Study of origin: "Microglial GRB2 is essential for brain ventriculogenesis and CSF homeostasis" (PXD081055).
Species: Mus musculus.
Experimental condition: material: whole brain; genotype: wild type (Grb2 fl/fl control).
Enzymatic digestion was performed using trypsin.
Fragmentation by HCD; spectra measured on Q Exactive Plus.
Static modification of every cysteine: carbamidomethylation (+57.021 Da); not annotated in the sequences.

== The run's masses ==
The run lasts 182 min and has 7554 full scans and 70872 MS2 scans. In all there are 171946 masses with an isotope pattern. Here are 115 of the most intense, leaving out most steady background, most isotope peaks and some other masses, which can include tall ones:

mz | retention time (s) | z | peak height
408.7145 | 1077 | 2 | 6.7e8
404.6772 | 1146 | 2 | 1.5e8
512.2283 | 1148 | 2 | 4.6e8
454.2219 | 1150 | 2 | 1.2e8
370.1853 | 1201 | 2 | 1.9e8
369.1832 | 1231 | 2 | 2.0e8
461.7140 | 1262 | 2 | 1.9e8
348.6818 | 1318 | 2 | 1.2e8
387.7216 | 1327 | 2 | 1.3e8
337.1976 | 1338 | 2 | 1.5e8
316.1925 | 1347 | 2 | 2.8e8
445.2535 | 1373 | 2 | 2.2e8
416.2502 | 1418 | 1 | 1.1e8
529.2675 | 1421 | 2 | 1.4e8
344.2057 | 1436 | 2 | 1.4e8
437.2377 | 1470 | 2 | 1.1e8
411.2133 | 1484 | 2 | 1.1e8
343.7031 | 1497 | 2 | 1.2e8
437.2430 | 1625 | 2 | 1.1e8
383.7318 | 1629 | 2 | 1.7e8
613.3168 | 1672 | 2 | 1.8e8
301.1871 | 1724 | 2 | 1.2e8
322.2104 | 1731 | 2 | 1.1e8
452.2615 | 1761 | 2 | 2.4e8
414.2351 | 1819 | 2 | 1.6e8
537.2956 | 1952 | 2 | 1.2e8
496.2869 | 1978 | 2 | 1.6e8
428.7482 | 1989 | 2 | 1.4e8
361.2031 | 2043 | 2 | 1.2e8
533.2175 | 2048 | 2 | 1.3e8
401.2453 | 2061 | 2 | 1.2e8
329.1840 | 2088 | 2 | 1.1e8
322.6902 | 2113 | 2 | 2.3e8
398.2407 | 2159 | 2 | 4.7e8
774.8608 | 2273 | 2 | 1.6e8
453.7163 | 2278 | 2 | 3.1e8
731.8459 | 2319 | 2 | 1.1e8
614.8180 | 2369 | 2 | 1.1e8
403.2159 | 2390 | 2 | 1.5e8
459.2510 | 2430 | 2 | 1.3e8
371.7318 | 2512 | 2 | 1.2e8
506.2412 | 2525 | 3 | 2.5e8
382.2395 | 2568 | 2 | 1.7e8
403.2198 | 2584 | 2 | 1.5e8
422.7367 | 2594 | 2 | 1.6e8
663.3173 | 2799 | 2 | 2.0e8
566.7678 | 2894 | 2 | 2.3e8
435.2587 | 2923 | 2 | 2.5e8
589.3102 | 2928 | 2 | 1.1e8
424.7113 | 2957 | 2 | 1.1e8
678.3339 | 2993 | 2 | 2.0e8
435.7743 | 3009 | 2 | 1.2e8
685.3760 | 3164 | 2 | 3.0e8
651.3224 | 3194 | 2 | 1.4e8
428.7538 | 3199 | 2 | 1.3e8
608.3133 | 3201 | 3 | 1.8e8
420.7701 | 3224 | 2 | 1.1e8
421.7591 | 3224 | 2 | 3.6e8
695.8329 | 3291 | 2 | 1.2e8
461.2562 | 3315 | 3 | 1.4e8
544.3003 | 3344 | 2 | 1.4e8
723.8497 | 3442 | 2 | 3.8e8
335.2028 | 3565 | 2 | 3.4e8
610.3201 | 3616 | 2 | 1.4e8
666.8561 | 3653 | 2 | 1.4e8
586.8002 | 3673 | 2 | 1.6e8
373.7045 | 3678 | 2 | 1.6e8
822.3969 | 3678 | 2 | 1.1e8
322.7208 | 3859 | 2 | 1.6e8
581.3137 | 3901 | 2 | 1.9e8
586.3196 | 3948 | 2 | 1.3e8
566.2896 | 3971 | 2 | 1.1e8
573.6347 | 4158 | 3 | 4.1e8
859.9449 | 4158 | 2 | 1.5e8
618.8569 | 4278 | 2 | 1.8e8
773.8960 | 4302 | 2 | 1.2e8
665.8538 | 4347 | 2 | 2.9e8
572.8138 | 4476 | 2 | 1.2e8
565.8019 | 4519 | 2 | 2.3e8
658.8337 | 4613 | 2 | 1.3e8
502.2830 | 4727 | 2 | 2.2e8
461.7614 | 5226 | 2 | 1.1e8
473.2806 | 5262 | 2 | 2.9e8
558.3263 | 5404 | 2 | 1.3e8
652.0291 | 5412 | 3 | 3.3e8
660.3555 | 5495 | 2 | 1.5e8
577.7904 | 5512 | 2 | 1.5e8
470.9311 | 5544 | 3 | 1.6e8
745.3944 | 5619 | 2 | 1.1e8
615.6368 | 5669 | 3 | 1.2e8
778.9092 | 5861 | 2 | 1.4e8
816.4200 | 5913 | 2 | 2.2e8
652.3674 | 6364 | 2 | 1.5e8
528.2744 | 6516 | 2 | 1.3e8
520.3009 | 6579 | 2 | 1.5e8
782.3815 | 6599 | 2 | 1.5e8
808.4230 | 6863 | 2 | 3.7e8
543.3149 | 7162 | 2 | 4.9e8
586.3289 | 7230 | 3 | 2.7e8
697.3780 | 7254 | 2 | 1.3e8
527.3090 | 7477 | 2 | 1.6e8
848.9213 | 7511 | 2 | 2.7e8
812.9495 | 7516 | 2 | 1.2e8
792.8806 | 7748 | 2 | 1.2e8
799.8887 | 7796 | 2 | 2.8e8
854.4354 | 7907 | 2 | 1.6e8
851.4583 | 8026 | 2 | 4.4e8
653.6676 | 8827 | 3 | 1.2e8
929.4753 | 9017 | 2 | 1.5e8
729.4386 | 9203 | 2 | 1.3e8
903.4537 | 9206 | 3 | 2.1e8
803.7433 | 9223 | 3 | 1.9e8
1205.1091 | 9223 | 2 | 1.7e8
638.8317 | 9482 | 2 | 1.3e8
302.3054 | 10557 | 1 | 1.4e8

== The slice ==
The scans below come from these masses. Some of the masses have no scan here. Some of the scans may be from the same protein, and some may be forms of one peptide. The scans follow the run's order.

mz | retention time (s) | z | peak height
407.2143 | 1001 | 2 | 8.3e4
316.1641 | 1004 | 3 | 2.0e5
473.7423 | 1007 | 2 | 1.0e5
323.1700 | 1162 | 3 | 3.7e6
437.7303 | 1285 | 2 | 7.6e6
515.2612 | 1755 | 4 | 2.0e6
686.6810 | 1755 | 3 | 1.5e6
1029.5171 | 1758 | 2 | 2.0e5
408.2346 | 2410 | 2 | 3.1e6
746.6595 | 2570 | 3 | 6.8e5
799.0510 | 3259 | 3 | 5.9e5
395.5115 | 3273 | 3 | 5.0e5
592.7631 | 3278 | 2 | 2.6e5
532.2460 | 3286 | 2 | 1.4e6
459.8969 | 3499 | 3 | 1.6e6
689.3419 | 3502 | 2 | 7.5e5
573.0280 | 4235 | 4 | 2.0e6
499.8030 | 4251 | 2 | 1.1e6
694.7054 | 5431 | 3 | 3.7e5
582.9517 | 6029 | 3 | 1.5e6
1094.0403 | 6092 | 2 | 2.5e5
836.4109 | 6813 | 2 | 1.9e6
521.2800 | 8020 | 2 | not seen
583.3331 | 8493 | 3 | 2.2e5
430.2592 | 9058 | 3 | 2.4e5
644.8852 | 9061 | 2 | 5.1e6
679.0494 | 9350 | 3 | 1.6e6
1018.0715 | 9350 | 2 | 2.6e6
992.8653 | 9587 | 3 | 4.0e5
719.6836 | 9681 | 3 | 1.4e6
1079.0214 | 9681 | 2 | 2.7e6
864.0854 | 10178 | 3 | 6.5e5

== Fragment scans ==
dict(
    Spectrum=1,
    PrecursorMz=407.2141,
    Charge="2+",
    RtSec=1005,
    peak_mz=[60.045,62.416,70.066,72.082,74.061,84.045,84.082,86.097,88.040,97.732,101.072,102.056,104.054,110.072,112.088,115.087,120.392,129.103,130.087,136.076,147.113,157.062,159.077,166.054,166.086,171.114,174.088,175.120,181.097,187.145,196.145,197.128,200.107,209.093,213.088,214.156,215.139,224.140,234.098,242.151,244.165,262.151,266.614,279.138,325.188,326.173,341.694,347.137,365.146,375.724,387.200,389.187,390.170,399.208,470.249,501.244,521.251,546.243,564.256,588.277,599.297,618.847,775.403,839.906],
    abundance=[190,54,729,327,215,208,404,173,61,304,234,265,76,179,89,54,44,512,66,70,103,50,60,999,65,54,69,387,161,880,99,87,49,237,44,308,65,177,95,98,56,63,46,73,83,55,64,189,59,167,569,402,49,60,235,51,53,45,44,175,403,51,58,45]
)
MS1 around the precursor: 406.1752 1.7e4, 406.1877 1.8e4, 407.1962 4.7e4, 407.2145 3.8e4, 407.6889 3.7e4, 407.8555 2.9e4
Fragment assignments: 60.045 immonium S, 74.061 a1+, 84.045 immonium E-H2O, 86.097 immonium L/I, 102.056 immonium E, 110.072 immonium H, 112.088 immonium R-NH3, 175.120 y1+, 187.145 a2+, 197.128 b2-H2O+, 215.139 b2+, 262.151 y2+, 326.173 b3-H2O+, 399.208 y3+, 470.249 y4+, 599.297 y5+
Proposed peptide: TIEAHSR
ID confidence: 0.99
Protein: Dihydropyrimidinase-related protein 2 (Dpysl2, O08553)

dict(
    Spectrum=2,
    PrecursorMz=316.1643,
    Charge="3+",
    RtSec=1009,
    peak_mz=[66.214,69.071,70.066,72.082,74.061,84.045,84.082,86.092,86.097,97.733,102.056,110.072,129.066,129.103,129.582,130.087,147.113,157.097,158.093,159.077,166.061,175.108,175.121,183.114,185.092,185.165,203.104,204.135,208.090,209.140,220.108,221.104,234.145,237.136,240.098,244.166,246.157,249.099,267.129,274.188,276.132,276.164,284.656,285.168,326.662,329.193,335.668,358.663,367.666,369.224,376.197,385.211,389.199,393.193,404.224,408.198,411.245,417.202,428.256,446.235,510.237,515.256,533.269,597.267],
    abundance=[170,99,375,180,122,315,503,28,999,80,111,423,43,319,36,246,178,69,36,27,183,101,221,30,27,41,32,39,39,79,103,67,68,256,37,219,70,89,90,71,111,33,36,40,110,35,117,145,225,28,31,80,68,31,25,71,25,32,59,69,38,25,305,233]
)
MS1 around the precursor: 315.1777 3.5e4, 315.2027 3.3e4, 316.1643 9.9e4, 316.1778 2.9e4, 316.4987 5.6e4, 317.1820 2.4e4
Fragment assignments: 72.082 immonium V, 74.061 immonium T, 86.097 immonium L/I, 110.072 immonium H, 129.582 y2-H2O++, 158.093 y1-NH3+, 175.121 y1+, 185.165 a2+, 276.164 y2+, 335.668 y6-CH4SO++, 358.663 y6-H2O++, 367.666 y6++, 408.198 y7-H2O++, 417.202 y7++, 446.235 y4-CH4SO+, 510.237 y4+, 533.269 y5-CH4SO+, 597.267 y5+
Proposed peptide: IVHSSM[+15.9949]TR
ID confidence: 0.99
Protein: Serine/threonine-protein phosphatase PGAM5, mitochondrial (Pgam5, Q8BX10)

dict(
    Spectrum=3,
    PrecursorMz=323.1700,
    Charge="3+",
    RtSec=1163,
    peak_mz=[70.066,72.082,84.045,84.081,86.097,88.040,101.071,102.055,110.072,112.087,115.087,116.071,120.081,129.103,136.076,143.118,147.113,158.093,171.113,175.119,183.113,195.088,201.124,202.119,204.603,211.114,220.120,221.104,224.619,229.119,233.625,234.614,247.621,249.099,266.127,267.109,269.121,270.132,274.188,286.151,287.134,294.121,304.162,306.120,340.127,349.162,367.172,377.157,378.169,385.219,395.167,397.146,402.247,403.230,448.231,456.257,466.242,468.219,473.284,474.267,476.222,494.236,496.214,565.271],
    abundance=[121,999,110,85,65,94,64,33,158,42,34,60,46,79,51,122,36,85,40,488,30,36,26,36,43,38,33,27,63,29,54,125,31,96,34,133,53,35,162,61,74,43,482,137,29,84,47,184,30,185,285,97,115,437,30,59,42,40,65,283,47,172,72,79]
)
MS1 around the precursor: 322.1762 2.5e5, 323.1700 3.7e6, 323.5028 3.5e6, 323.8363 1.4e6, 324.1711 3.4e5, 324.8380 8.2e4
Fragment assignments: 72.082 immonium V, 84.045 immonium E-H2O, 102.055 a1+, 110.072 immonium H, 112.087 immonium R-NH3, 143.118 int. AV-CO, 158.093 y1-NH3+, 171.113 int. AV, 175.119 y1+, 195.088 int. HG, 201.124 int. VE-CO, 202.119 y3++, 229.119 int. VE, 247.621 b5++, 249.099 b2-H2O+, 266.127 int. HGA, 267.109 b2+, 286.151 y2-H2O+, 287.134 y2-NH3+, 304.162 y2+, 306.120 b3-H2O+, 367.172 a4+, 377.157 b4-H2O+, 385.219 y3-H2O+, 395.167 b4+, 403.230 y3+, 456.257 y4-H2O+, 466.242 a5+, 474.267 y4+, 476.222 b5-H2O+, 494.236 b5+, 565.271 b6+
Proposed peptide: EHGAVAVER
ID confidence: 0.99
Protein: NSFL1 cofactor p47 (Nsfl1c, Q9CZ44)
Looks chimeric with: DSHGVAQVR/3 at m/z 323.50, with 274.188 y2+, 340.127 b3+, 397.146 b4+, 402.247 y3+, 473.284 y4+, 496.214 b5+

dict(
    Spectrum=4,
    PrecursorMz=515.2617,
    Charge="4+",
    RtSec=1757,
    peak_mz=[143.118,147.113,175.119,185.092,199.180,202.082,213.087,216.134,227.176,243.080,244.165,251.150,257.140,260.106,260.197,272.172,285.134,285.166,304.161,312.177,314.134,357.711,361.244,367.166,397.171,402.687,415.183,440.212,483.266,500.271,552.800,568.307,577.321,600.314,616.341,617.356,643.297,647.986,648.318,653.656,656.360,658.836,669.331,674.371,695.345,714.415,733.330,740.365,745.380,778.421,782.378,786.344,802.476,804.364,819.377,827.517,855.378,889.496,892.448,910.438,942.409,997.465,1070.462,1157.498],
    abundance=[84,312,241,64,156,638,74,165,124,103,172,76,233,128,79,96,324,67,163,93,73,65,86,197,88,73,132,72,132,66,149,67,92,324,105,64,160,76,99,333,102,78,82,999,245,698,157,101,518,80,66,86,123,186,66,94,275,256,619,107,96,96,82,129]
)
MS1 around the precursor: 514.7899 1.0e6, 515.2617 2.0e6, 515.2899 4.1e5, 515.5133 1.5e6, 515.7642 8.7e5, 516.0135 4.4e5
Fragment assignments: 147.113 y1+, 260.106 b2+, 260.197 y2+, 285.166 int. AGR, 314.134 int. TPD, 361.244 y3+, 415.183 int. PSET, 500.271 y9-H2O++, 552.800 y10++, 577.321 y5+, 600.314 y17+++, 653.656 y18+++, 656.360 y6-H2O+, 658.836 y12++, 674.371 y6+, 889.496 y8+
Proposed peptide: VCAGRPTPDSQSKPSETLK
ID confidence: 0.99
Protein: Synaptojanin-1 (Synj1, Q8CHC4)

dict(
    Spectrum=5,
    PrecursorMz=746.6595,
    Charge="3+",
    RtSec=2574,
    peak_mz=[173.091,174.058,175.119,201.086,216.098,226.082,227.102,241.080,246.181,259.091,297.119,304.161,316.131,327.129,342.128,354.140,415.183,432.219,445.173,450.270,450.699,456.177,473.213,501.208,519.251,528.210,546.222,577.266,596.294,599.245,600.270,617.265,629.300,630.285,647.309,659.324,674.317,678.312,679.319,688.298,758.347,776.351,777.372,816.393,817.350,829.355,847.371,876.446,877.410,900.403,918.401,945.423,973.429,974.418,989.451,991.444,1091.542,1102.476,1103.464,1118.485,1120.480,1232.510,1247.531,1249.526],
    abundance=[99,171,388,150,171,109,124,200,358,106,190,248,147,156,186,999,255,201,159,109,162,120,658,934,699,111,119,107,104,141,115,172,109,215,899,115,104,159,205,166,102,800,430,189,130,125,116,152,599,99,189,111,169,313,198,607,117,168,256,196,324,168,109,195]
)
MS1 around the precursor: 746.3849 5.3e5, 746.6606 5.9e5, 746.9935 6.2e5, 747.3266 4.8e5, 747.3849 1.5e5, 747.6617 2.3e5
Fragment assignments: 173.091 int. TA, 174.058 b1+, 175.119 y1+, 201.086 int. AE, 216.098 int. NT, 241.080 int. EE-H2O, 259.091 int. EE, 304.161 y2+, 316.131 int. PAM[+15.9949], 415.183 b7-H2O++, 432.219 y3+, 445.173 int. PAM[+15.9949]E, 450.699 b8-H2O++, 519.251 y4+, 546.222 int. PAM[+15.9949]ET, 629.300 y5-H2O+, 630.285 y5-NH3+, 647.309 y5+, 758.347 y6-H2O+, 776.351 y6+, 829.355 b7-H2O+, 847.371 b7+, 877.410 y7+, 900.403 b8-H2O+, 918.401 b8+, 973.429 y8-H2O+, 974.418 y8-NH3+, 989.451 b9+, 991.444 y8+, 1102.476 y9-H2O+, 1103.464 y9-NH3+, 1118.485 b10+, 1120.480 y9+, 1232.510 y10-NH3+, 1247.531 b11+, 1249.526 y10+
Proposed peptide: [+42.0106]-MKPAM[+15.9949]ETAAEENTEQSQER
ID confidence: 0.95
Could also be: [+42.0106]-M[+15.9949]KPAMETAAEENTEQSQER (0.05)
Protein: Neuronal membrane glycoprotein M6-b (Gpm6b, P35803)

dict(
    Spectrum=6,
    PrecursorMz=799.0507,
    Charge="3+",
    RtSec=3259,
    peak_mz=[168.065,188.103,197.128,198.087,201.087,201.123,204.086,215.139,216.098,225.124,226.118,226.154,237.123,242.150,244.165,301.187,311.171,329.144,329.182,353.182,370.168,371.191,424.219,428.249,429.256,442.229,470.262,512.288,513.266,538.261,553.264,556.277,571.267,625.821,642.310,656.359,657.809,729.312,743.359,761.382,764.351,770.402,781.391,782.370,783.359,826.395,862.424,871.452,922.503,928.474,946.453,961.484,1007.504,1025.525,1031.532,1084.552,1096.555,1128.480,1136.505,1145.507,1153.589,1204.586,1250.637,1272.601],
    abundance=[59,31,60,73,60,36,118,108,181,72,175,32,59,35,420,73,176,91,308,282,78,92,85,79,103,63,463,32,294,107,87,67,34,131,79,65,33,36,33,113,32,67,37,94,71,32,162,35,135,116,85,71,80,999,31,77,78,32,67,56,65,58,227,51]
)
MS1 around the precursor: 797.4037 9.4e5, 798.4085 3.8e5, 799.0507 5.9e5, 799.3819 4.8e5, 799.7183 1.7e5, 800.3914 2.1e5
Fragment assignments: 188.103 int. TN-CO, 197.128 int. VP, 198.087 int. TN-H2O, 201.087 int. AE, 215.139 a2+, 216.098 int. TN, 225.124 b2-H2O+, 226.118 int. PGA, 226.154 y2-H2O+, 242.150 int. LQ, 244.165 y2+, 329.144 int. QAE, 353.182 b3-H2O+, 371.191 b3+, 424.219 b4-H2O+, 442.229 b4+, 470.262 y4+, 513.266 y10++, 553.264 b5-H2O+, 571.267 b5+, 625.821 y13++, 642.310 b6+, 656.359 y6+, 743.359 b7+, 770.402 y7+, 871.452 y8+, 928.474 y9+, 1007.504 y10-H2O+, 1025.525 y10+, 1096.555 y11+, 1128.480 b11-NH3+, 1145.507 b11+, 1153.589 y12+, 1250.637 y13+
Proposed peptide: ELQAEATSSNNPGAPGTNSVPEPK
ID confidence: 0.99
Protein: UBX domain-containing protein 6 (Ubxn6, Q99PL6)

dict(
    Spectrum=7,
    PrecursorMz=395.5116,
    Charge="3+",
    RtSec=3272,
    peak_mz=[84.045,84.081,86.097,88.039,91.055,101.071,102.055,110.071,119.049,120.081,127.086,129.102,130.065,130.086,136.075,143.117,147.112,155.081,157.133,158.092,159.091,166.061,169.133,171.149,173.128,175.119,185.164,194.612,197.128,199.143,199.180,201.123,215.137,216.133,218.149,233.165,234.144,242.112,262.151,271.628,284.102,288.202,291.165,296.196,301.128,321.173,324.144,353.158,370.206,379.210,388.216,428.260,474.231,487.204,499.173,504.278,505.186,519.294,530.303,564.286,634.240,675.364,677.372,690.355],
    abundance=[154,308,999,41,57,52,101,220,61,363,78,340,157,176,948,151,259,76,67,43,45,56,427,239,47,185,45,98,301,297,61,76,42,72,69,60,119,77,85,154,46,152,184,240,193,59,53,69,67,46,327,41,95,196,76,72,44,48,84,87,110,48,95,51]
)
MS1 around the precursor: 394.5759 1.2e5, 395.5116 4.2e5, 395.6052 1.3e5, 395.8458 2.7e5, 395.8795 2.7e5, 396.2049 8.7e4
Fragment assignments: 84.081 immonium K-NH3, 110.071 immonium H, 129.102 y1-H2O+, 130.086 y1-NH3+, 136.075 immonium Y, 147.112 y1+, 159.091 immonium W, 194.612 y4++, 216.133 y2-H2O+, 234.144 y2+, 242.112 int. PGS, 291.165 y3+, 301.128 b2+, 370.206 y4-H2O+, 388.216 y4+, 487.204 b3+, 634.240 b4+
Proposed peptide: YHWM[+15.9949]YPGSK
ID confidence: 0.99
Protein: Neuronal membrane glycoprotein M6-b (Gpm6b, P35803)

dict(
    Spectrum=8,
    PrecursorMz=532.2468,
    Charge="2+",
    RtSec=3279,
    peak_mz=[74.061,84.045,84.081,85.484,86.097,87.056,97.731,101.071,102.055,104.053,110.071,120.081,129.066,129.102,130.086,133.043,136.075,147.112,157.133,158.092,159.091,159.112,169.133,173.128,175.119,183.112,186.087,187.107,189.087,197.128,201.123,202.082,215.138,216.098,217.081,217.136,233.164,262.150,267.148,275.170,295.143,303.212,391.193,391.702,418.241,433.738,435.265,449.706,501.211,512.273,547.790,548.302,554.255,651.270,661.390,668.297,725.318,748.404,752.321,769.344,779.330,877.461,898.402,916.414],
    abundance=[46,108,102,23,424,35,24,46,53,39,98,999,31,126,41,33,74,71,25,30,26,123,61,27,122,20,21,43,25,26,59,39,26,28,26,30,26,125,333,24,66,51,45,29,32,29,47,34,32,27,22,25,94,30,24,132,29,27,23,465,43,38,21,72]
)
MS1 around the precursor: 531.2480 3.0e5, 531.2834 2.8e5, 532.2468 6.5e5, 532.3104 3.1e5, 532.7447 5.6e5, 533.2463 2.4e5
Fragment assignments: 74.061 immonium T, 84.045 immonium E-H2O, 87.056 immonium N, 102.055 immonium E, 120.081 immonium F, 136.075 immonium Y, 158.092 y1-NH3+, 175.119 y1+, 189.087 int. ES-CO, 216.098 int. TN, 217.081 int. ES, 262.150 y2+, 267.148 a2+, 295.143 b2+, 391.193 y3+, 449.706 y7-H2O++, 554.255 y4+, 651.270 y5-NH3+, 668.297 y5+, 752.321 y6-NH3+, 769.344 y6+, 898.402 y7-H2O+, 916.414 y7+
Proposed peptide: FFTNYESR
ID confidence: 0.99
Protein: Pyridoxine-5'-phosphate oxidase (Pnpo, Q91XF0)

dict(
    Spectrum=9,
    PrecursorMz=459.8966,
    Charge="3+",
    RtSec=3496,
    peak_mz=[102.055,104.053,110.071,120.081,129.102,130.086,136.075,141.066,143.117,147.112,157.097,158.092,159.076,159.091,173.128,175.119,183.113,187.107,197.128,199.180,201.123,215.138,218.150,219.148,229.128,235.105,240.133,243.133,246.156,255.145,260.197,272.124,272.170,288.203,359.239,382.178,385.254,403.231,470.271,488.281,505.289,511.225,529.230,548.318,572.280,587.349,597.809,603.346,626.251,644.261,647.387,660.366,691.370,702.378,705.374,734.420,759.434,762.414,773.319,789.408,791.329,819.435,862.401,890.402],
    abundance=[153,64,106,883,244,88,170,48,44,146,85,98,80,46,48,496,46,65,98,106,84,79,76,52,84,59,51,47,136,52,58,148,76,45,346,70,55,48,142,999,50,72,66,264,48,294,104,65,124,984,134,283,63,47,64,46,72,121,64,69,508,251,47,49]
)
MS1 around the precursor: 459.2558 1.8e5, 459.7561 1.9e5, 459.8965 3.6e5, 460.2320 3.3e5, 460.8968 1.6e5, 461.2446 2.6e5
Fragment assignments: 102.055 a1+, 120.081 immonium F, 158.092 y1-NH3+, 175.119 y1+, 215.138 int. EI-CO, 229.128 y2-NH3+, 243.133 int. EI, 246.156 y2+, 359.239 y3+, 382.178 b3-H2O+, 470.271 y4-H2O+, 488.281 y4+, 511.225 b4-H2O+, 529.230 b4+, 587.349 y5+, 626.251 b5-H2O+, 644.261 b5+, 734.420 y6+, 773.319 b6-H2O+, 791.329 b6+, 862.401 a7+, 890.402 b7+
Proposed peptide: ERNEDFVEIAR
ID confidence: 0.99
Protein: Synaptojanin-1 (Synj1, Q8CHC4)

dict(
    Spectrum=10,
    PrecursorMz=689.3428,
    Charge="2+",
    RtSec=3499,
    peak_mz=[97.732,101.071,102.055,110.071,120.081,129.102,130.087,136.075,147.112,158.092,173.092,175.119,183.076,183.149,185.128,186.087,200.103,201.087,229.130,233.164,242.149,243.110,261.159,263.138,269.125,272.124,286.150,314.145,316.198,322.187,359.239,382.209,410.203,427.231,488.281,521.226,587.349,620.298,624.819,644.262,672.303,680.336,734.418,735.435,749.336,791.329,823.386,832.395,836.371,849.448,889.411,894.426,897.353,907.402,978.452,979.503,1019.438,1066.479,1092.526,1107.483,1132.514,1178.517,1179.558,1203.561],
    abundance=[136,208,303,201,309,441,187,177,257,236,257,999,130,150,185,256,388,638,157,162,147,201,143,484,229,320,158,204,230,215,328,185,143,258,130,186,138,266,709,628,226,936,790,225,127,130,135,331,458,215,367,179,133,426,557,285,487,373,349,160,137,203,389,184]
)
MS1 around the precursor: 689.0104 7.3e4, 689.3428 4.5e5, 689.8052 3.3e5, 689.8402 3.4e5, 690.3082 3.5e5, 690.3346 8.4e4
Same neutral mass as scan 9, in a different charge state and at about the same time. The peaks in common include that scan's b5+, b6+, y1+, y3+, y4+, y5+ and y6+.
Fragment assignments: 102.055 a1+, 120.081 immonium F, 158.092 y1-NH3+, 175.119 y1+, 229.130 y2-NH3+, 269.125 b2-NH3+, 286.150 b2+, 359.239 y3+, 488.281 y4+, 587.349 y5+, 624.819 y10++, 644.262 b5+, 680.336 parent-H2O++, 734.418 y6+, 791.329 b6+, 849.448 y7+, 1019.438 b8+, 1092.526 y9+, 1132.514 b9+, 1203.561 b10+
Proposed peptide: ERNEDFVEIAR
ID confidence: 0.99
Protein: Synaptojanin-1 (Synj1, Q8CHC4)
Looks chimeric with: AEAEAASEVWCR/2 at m/z 689.81, with 201.087 b2+, 272.124 b3+, 521.226 y3+, 620.298 y4+, 749.336 y5+, 836.371 y6+, 907.402 y7+, 1107.483 y9+, 1178.517 y10+

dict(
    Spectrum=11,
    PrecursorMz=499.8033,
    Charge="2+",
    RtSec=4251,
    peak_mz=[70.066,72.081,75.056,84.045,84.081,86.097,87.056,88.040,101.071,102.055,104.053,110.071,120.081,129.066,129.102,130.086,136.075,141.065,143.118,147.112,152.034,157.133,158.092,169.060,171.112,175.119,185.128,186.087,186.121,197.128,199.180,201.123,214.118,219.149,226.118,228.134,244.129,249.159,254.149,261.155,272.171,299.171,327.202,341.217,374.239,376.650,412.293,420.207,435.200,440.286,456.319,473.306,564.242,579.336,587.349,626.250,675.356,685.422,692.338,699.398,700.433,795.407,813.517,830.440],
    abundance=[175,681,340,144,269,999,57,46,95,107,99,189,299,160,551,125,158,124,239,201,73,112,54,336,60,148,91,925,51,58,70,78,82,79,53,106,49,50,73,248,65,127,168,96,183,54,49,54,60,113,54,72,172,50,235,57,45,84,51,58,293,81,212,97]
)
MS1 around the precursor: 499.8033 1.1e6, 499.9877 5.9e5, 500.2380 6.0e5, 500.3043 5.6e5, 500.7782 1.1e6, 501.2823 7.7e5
Fragment assignments: 72.081 immonium V, 84.045 immonium Q-NH3, 84.081 immonium K-NH3, 86.097 immonium L/I, 87.056 immonium N, 101.071 immonium Q, 129.102 y1-H2O+, 130.086 y1-NH3+, 147.112 y1+, 158.092 a2+, 169.060 b2-NH3+, 186.087 b2+, 228.134 int. IN, 244.129 y2-NH3+, 261.155 y2+, 299.171 b3+, 327.202 int. INV, 341.217 int. IIN, 374.239 y3+, 440.286 int. IINV, 473.306 y4+, 587.349 y5+, 700.433 y6+, 813.517 y7+
Proposed peptide: GQIINVLNK
ID confidence: 0.99
Protein: Intersectin-1 (Itsn1, Q9Z0R4)
Looks chimeric with: VGGAEGTKLDDDFKEMER/4 at m/z 499.99, with 175.119 y1+, 214.118 b3+, 435.200 y3+, 564.242 y4+, 692.338 y5+

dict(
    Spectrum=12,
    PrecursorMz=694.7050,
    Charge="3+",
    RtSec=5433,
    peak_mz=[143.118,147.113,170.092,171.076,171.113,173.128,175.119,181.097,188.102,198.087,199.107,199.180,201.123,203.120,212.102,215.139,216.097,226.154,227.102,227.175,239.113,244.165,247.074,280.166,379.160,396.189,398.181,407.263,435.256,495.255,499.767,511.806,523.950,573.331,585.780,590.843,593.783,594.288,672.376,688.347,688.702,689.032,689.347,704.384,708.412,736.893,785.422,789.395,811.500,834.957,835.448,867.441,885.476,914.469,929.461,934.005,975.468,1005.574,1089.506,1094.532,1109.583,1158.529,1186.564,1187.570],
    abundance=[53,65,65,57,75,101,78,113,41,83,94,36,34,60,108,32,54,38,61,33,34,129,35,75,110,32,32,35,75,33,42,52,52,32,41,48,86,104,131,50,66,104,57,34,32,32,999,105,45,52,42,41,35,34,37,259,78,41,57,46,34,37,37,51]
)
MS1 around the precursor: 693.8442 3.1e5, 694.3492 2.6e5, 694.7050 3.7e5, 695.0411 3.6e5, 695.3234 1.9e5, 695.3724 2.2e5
Fragment assignments: 171.113 int. PT-CO, 173.128 int. TV-CO, 175.119 y1+, 181.097 int. PT-H2O, 188.102 a2+, 198.087 b2-H2O+, 199.107 int. PT, 201.123 int. TV, 216.097 b2+, 227.102 int. PE, 396.189 b4-H2O+, 495.255 b5-H2O+, 511.806 y9++, 590.843 y11++, 672.376 y12++, 688.702 parent-H2O+++, 689.032 parent-NH3+++, 708.412 y6-NH3+, 736.893 y13++, 785.422 y14++, 834.957 y15++, 885.476 y16++, 934.005 y17++, 1005.574 y9-NH3+
Proposed peptide: QSPTVPEYSAPSLPIRPSR
ID confidence: 0.99
Protein: Synaptojanin-1 (Synj1, Q8CHC4)

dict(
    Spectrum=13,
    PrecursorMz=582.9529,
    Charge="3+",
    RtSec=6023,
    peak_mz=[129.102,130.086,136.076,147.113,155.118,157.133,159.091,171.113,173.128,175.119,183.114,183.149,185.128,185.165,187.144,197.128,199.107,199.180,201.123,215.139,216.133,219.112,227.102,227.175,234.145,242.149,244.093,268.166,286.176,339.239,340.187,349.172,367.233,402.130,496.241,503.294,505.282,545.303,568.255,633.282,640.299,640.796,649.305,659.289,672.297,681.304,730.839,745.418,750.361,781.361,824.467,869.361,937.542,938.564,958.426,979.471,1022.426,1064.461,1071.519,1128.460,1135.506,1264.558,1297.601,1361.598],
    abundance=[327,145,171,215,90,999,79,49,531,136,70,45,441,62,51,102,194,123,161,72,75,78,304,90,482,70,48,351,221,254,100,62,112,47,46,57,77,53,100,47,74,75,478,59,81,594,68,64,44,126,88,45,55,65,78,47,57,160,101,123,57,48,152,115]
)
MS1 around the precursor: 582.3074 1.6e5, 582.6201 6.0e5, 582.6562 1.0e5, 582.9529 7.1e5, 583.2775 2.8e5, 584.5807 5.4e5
Fragment assignments: none made
Proposed peptide: no confident match

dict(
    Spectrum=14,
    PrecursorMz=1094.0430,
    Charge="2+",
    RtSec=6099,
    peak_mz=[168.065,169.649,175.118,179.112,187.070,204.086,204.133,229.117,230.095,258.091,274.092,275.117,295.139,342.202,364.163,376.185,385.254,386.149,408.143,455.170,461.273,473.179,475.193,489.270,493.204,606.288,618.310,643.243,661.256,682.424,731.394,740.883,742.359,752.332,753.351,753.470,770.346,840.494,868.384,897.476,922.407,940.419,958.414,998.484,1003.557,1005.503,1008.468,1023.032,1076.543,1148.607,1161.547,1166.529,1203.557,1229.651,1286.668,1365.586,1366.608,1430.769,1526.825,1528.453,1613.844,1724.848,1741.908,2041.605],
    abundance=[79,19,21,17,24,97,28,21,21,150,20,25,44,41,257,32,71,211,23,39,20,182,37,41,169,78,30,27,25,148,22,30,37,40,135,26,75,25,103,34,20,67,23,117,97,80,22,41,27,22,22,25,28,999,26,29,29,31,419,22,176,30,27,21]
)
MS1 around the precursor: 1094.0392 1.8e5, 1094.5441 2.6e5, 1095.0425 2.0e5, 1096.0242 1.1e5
Fragment assignments: 175.118 y1+, 230.095 int. PC-CO, 258.091 int. PC, 385.254 y3+, 386.149 int. PCQ, 473.179 int. SPCQ, 643.243 b6-H2O+, 661.256 b6+, 682.424 y6+, 753.470 y7+, 840.494 y8+, 940.419 b9-H2O+, 958.414 b9+, 1003.557 y9+, 1166.529 b11-H2O+, 1229.651 y11+, 1526.825 y14+, 1613.844 y15+, 1741.908 y16+
Proposed peptide: TSPCQSPTVPEYSAPSLPIR
ID confidence: 0.99
Protein: Synaptojanin-1 (Synj1, Q8CHC4)

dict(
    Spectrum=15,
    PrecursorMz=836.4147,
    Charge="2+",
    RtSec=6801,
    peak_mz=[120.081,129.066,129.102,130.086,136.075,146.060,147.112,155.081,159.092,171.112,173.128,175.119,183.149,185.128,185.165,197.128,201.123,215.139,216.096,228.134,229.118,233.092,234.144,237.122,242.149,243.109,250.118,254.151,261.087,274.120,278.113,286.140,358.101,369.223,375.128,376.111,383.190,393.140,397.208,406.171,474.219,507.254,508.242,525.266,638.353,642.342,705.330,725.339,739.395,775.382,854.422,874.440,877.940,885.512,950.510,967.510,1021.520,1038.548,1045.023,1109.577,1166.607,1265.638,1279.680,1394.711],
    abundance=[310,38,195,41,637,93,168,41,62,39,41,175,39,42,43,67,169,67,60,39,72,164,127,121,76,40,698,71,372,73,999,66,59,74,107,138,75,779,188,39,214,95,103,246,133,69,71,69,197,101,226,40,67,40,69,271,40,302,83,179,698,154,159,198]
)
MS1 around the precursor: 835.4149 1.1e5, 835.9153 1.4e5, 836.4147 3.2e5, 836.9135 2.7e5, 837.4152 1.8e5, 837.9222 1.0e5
Fragment assignments: 129.066 int. GA, 129.102 y1-H2O+, 130.086 y1-NH3+, 136.075 immonium Y, 147.112 y1+, 171.112 int. IG, 185.128 int. AL, 197.128 int. TI-H2O, 201.123 int. DI-CO, 215.139 int. TI, 229.118 int. DI, 234.144 y2+, 242.149 int. IQ, 250.118 a2+, 261.087 b2-NH3+, 278.113 b2+, 286.140 int. DIG, 375.128 b3-H2O+, 376.111 b3-NH3+, 393.140 b3+, 397.208 y3+, 507.254 y4-H2O+, 508.242 y4-NH3+, 525.266 y4+, 638.353 y5+, 705.330 b7+, 739.395 y6+, 854.422 y7+, 967.510 y8+, 1021.520 y9-NH3+, 1038.548 y9+, 1109.577 y10+, 1166.607 y11+, 1279.680 y12+, 1394.711 y13+
Proposed peptide: NYDIGAALDTIQYSK
ID confidence: 0.99
Protein: Sequestosome-1 (Sqstm1, Q64337)

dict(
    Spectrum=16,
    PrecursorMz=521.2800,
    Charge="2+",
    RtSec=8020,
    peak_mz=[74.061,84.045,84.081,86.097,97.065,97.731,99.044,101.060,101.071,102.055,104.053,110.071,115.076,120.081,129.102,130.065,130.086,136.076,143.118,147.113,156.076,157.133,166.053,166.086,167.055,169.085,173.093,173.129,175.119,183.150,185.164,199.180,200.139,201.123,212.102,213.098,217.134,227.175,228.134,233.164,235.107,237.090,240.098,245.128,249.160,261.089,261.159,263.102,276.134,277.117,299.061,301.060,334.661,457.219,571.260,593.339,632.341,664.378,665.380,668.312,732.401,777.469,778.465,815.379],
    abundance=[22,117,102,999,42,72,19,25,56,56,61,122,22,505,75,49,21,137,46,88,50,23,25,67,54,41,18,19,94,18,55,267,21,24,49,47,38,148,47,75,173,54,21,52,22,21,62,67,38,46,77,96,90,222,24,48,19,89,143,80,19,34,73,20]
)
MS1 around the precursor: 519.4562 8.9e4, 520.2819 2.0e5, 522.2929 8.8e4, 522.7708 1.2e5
Fragment assignments: 86.097 immonium L/I, 110.071 immonium H, 120.081 immonium F, 156.076 y1+, 199.180 a2+, 212.102 int. PN, 213.098 y2+, 217.134 int. FP-CO, 227.175 b2+, 233.164 int. IF-CO, 245.128 int. FP, 261.159 int. IF, 334.661 y6++, 457.219 y4+, 571.260 y5+, 664.378 b6-H2O+, 668.312 y6+, 815.379 y7+
Proposed peptide: LIFPNPFGH
ID confidence: 0.99
Protein: Sequestosome-1 (Sqstm1, Q64337)

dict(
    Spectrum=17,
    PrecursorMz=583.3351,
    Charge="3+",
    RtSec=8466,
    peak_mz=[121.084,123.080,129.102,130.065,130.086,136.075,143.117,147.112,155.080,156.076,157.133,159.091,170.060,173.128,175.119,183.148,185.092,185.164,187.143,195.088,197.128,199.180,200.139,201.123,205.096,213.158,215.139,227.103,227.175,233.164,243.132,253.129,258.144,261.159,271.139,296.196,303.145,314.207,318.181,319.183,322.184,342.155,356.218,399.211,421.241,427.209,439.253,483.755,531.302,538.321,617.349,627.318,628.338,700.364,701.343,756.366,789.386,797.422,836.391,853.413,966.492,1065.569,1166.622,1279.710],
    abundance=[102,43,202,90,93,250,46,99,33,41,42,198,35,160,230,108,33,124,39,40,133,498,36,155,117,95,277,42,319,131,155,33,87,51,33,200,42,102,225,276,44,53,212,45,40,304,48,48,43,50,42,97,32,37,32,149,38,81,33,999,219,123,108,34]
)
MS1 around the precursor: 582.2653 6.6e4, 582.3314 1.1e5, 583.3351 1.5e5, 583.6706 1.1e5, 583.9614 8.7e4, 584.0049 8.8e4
Fragment assignments: 173.128 int. TV-CO, 175.119 y1+, 185.164 int. VL-CO, 187.143 int. LT-CO, 197.128 int. LT-H2O, 199.180 a2+, 201.123 int. TV, 213.158 int. VL, 215.139 int. LT, 227.103 int. PE, 227.175 b2+, 243.132 int. LE, 296.196 int. LTV-H2O, 314.207 int. LTV, 356.218 b3+, 399.211 y3+, 427.209 y7++, 439.253 int. VLPE, 483.755 y8++, 627.318 y5+, 756.366 y6+, 836.391 y7-NH3+, 853.413 y7+, 966.492 y8+, 1065.569 y9+, 1166.622 y10+, 1279.710 y11+
Proposed peptide: LLEILTVLPEEVHSR
ID confidence: 0.99
Protein: Transportin-3 (Tnpo3, Q6P2B1)

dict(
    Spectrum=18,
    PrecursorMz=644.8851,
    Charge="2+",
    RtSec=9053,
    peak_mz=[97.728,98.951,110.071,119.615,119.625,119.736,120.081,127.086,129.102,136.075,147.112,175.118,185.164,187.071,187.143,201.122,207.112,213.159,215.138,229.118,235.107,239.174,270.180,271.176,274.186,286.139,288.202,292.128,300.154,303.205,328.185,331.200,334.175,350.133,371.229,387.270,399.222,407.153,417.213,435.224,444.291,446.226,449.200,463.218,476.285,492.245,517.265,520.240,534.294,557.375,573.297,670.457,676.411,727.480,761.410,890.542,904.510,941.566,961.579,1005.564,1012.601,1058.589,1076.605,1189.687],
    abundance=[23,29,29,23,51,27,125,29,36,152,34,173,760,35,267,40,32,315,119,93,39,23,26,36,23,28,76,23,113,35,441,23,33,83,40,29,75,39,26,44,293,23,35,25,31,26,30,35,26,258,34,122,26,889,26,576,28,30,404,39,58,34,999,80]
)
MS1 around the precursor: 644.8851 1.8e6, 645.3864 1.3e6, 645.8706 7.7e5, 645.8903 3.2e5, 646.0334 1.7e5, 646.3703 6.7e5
Fragment assignments: 136.075 immonium Y, 175.118 y1+, 185.164 a2+, 187.071 int. DA, 201.122 int. LD-CO, 207.112 int. AY-CO, 213.159 b2+, 229.118 int. LD, 235.107 int. AY, 270.180 int. LGV, 271.176 y2-NH3+, 288.202 y2+, 292.128 int. AYG, 300.154 int. LDA, 328.185 b3+, 334.175 int. YGL, 350.133 int. DAY, 371.229 a4+, 387.270 y3+, 399.222 b4+, 407.153 int. DAYG, 444.291 y4+, 463.218 int. LDAY, 557.375 y5+, 670.457 y6+, 727.480 y7+, 890.542 y8+, 961.579 y9+, 1058.589 y10-H2O+, 1076.605 y10+, 1189.687 y11+
Proposed peptide: VLDAYGLLGVLR
ID confidence: 0.99
Protein: Synaptojanin-1 (Synj1, Q8CHC4)

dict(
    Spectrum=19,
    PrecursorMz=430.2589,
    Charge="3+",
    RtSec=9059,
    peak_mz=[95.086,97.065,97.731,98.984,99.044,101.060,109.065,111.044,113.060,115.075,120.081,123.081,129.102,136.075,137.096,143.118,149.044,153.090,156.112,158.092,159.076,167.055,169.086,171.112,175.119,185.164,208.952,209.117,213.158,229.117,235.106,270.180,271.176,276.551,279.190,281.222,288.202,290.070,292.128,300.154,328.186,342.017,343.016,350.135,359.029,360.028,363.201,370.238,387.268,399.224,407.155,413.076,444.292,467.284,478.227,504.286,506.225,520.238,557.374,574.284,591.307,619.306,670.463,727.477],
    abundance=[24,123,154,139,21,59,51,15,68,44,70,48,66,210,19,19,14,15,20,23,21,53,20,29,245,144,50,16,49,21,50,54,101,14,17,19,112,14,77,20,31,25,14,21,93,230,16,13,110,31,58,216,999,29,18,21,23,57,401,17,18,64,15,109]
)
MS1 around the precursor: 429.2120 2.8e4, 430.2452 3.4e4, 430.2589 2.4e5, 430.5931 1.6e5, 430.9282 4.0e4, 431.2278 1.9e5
The same neutral mass as scan 18, at another charge and at about the same time. The peaks in common include that scan's b4+, y1+, y2+, y3+, y4+, y5+, y6+ and y7+.
Fragment assignments: 136.075 immonium Y, 143.118 int. GL-CO, 158.092 y1-NH3+, 171.112 int. GL, 175.119 y1+, 185.164 a2+, 213.158 b2+, 229.117 int. LD, 235.106 int. AY, 270.180 int. LGV, 271.176 y2-NH3+, 279.190 y5++, 288.202 y2+, 292.128 int. AYG, 300.154 int. LDA, 328.186 b3+, 350.135 int. DAY, 370.238 y3-NH3+, 387.268 y3+, 399.224 b4+, 407.155 int. DAYG, 444.292 y4+, 557.374 y5+, 591.307 a6+, 619.306 b6+, 670.463 y6+, 727.477 y7+
Proposed peptide: VLDAYGLLGVLR
ID confidence: 0.99
Protein: Synaptojanin-1 (Synj1, Q8CHC4)

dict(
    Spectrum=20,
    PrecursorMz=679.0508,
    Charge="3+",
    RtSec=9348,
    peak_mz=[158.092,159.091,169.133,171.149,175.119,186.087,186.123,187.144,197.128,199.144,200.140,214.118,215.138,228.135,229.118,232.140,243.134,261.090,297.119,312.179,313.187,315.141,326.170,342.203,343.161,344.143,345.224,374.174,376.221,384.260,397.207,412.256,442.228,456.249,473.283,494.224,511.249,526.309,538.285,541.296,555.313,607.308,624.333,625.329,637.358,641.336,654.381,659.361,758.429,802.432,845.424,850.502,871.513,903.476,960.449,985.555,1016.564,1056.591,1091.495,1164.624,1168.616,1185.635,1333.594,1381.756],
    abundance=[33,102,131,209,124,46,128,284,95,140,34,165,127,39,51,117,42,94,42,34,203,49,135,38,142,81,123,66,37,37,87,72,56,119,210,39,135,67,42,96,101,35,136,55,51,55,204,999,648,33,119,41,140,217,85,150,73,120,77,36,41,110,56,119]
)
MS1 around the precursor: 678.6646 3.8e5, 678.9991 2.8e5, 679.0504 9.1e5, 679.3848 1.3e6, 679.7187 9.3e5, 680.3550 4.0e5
Fragment assignments: 158.092 y1-NH3+, 159.091 immonium W, 169.133 int. PV-CO, 171.149 a2+, 175.119 y1+, 186.087 int. AN, 186.123 int. VN-CO, 197.128 int. PV, 199.144 b2+, 200.140 int. NL-CO, 214.118 int. VN, 215.138 int. EL-CO, 228.135 int. NL, 229.118 int. VE, 232.140 y2+, 243.134 int. EL, 313.187 b3+, 326.170 int. PVE, 342.203 int. VEL, 343.161 int. NVE, 345.224 y3+, 384.260 a4+, 397.207 int. PVEA, 412.256 b4+, 442.228 int. VNVE, 473.283 y4+, 511.249 int. PVEAN, 541.296 b5+, 624.333 int. PVEANL, 637.358 b6-NH3+, 654.381 b6+, 659.361 y5+, 758.429 y6+, 850.502 b8+, 871.513 y7+, 985.555 y8+, 1056.591 y9+, 1164.624 b11+, 1168.616 y10-NH3+, 1185.635 y10+, 1381.756 y12+
Proposed peptide: VVNVELPVEANLVWQLGR
ID confidence: 0.99
Protein: Heat shock protein 105 kDa (Hsph1, Q61699)

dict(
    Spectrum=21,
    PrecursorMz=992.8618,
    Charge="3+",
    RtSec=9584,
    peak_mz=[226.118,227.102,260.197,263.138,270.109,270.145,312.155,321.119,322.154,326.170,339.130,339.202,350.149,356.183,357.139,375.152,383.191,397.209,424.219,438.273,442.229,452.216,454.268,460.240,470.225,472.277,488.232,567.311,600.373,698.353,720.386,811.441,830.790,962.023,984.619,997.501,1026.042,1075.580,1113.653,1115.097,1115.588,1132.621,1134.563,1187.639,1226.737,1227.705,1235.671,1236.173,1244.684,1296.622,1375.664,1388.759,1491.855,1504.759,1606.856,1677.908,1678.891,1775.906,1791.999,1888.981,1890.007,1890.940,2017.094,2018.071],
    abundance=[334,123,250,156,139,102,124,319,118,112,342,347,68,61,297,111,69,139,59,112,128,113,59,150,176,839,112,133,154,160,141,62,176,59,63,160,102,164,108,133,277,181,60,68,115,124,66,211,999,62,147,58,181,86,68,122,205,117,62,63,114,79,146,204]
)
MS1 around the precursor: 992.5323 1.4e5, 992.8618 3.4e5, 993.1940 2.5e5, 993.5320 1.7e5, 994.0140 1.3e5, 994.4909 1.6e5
Fragment assignments: none made
Proposed peptide: no reliable match

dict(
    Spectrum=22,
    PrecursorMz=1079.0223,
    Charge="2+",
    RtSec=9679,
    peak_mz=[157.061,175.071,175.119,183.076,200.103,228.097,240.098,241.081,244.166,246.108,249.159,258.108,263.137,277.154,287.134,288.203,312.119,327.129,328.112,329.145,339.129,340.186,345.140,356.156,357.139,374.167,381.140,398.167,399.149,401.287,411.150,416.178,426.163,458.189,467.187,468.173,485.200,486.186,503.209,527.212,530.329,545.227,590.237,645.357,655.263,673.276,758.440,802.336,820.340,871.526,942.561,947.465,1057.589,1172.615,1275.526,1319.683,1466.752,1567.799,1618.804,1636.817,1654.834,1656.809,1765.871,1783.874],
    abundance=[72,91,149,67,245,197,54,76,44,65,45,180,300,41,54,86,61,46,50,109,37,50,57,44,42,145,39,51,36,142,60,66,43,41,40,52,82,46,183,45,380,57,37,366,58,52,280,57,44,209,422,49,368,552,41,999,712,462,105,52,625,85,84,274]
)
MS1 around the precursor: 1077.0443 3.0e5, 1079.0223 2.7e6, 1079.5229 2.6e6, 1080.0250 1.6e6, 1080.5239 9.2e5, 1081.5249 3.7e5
Fragment assignments: 157.061 b2-H2O+, 175.071 b2+, 175.119 y1+, 200.103 int. AQ, 228.097 b3-H2O+, 240.098 int. QE-H2O, 246.108 b3+, 258.108 int. QE, 287.134 int. SAQ, 288.203 y2+, 327.129 int. QES-H2O, 329.145 int. AQE, 345.140 int. QES, 356.156 b4-H2O+, 357.139 b4-NH3+, 374.167 b4+, 401.287 y3+, 416.178 int. SAQE, 485.200 b5-H2O+, 486.186 b5-NH3+, 503.209 b5+, 530.329 y4+, 590.237 b6+, 645.357 y5+, 673.276 b7-H2O+, 758.440 y6+, 820.340 b8-H2O+, 871.526 y7+, 942.561 y8+, 947.465 y16-H2O++, 1057.589 y9+, 1172.615 y10+, 1319.683 y11+, 1466.752 y12+, 1567.799 y13+, 1636.817 y14-H2O+, 1654.834 y14+, 1765.871 y15-H2O+, 1783.874 y15+
Proposed peptide: SSAQESTFFDDALIDELLR
ID confidence: 0.99
Protein: Synaptojanin-1 (Synj1, Q8CHC4)

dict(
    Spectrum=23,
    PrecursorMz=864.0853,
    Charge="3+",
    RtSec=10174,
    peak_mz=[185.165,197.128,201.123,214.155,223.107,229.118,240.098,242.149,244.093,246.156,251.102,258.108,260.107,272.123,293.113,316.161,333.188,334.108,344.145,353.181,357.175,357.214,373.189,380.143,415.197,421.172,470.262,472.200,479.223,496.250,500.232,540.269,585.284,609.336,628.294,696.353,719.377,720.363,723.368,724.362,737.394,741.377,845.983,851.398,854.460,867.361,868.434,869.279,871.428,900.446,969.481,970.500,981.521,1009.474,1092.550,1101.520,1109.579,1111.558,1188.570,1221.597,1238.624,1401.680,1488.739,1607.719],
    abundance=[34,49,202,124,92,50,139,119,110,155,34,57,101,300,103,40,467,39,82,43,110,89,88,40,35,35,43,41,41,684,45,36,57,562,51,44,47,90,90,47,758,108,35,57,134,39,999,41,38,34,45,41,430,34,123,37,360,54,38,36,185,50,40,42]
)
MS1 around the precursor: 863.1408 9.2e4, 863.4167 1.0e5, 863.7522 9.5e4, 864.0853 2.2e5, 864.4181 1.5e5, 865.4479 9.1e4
Fragment assignments: none made
Proposed peptide: unassigned

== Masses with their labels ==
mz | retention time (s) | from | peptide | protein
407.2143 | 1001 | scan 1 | TIEAHSR | Dpysl2
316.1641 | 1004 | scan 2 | IVHSSM[+15.9949]TR | Pgam5
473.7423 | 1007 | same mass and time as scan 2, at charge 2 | IVHSSM[+15.9949]TR | Pgam5
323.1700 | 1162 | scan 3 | EHGAVAVER | Nsfl1c
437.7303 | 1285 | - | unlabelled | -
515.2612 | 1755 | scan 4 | VCAGRPTPDSQSKPSETLK | Synj1
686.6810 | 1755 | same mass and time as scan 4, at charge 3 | VCAGRPTPDSQSKPSETLK | Synj1
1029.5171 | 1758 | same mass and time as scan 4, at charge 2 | VCAGRPTPDSQSKPSETLK | Synj1
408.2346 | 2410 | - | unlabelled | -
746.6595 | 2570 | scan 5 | [+42.0106]-MKPAM[+15.9949]ETAAEENTEQSQER (site uncertain) | Gpm6b
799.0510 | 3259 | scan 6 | ELQAEATSSNNPGAPGTNSVPEPK | Ubxn6
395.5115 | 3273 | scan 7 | YHWM[+15.9949]YPGSK | Gpm6b
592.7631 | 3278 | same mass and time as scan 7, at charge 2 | YHWM[+15.9949]YPGSK | Gpm6b
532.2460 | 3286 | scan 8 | FFTNYESR | Pnpo
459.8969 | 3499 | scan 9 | ERNEDFVEIAR | Synj1
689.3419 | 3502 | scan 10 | ERNEDFVEIAR | Synj1
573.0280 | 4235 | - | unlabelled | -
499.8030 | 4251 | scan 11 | GQIINVLNK | Itsn1
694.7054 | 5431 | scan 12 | QSPTVPEYSAPSLPIRPSR | Synj1
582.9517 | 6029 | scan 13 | unlabelled | -
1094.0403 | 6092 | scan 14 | TSPCQSPTVPEYSAPSLPIR | Synj1
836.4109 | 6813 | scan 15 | NYDIGAALDTIQYSK | Sqstm1
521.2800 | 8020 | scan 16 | LIFPNPFGH | Sqstm1
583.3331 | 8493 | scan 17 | LLEILTVLPEEVHSR | Tnpo3
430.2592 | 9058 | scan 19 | VLDAYGLLGVLR | Synj1
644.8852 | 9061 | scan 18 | VLDAYGLLGVLR | Synj1
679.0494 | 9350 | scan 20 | VVNVELPVEANLVWQLGR | Hsph1
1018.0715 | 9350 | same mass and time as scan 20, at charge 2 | VVNVELPVEANLVWQLGR | Hsph1
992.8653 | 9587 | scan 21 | unlabelled | -
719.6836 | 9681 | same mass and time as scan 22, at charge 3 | SSAQESTFFDDALIDELLR | Synj1
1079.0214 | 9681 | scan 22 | SSAQESTFFDDALIDELLR | Synj1
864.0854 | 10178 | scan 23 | unlabelled | -

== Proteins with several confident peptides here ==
- Scans 4, 9, 10, 12, 14, 18, 19 and 22: 6 peptides of Synaptojanin-1 (Synj1, Q8CHC4). These scans cover residues 56-67, 699-709, 902-920, 1048-1070 and 1211-1229 of its 1574 residues.
- Scans 5 and 7: 2 peptides of Neuronal membrane glycoprotein M6-b (Gpm6b, P35803). These scans cover residues 1-19 and 32-40 of its 328 residues.
- Scans 15 and 16: 2 peptides of Sequestosome-1 (Sqstm1, Q64337). These scans cover residues 166-174 and 423-437 of its 442 residues.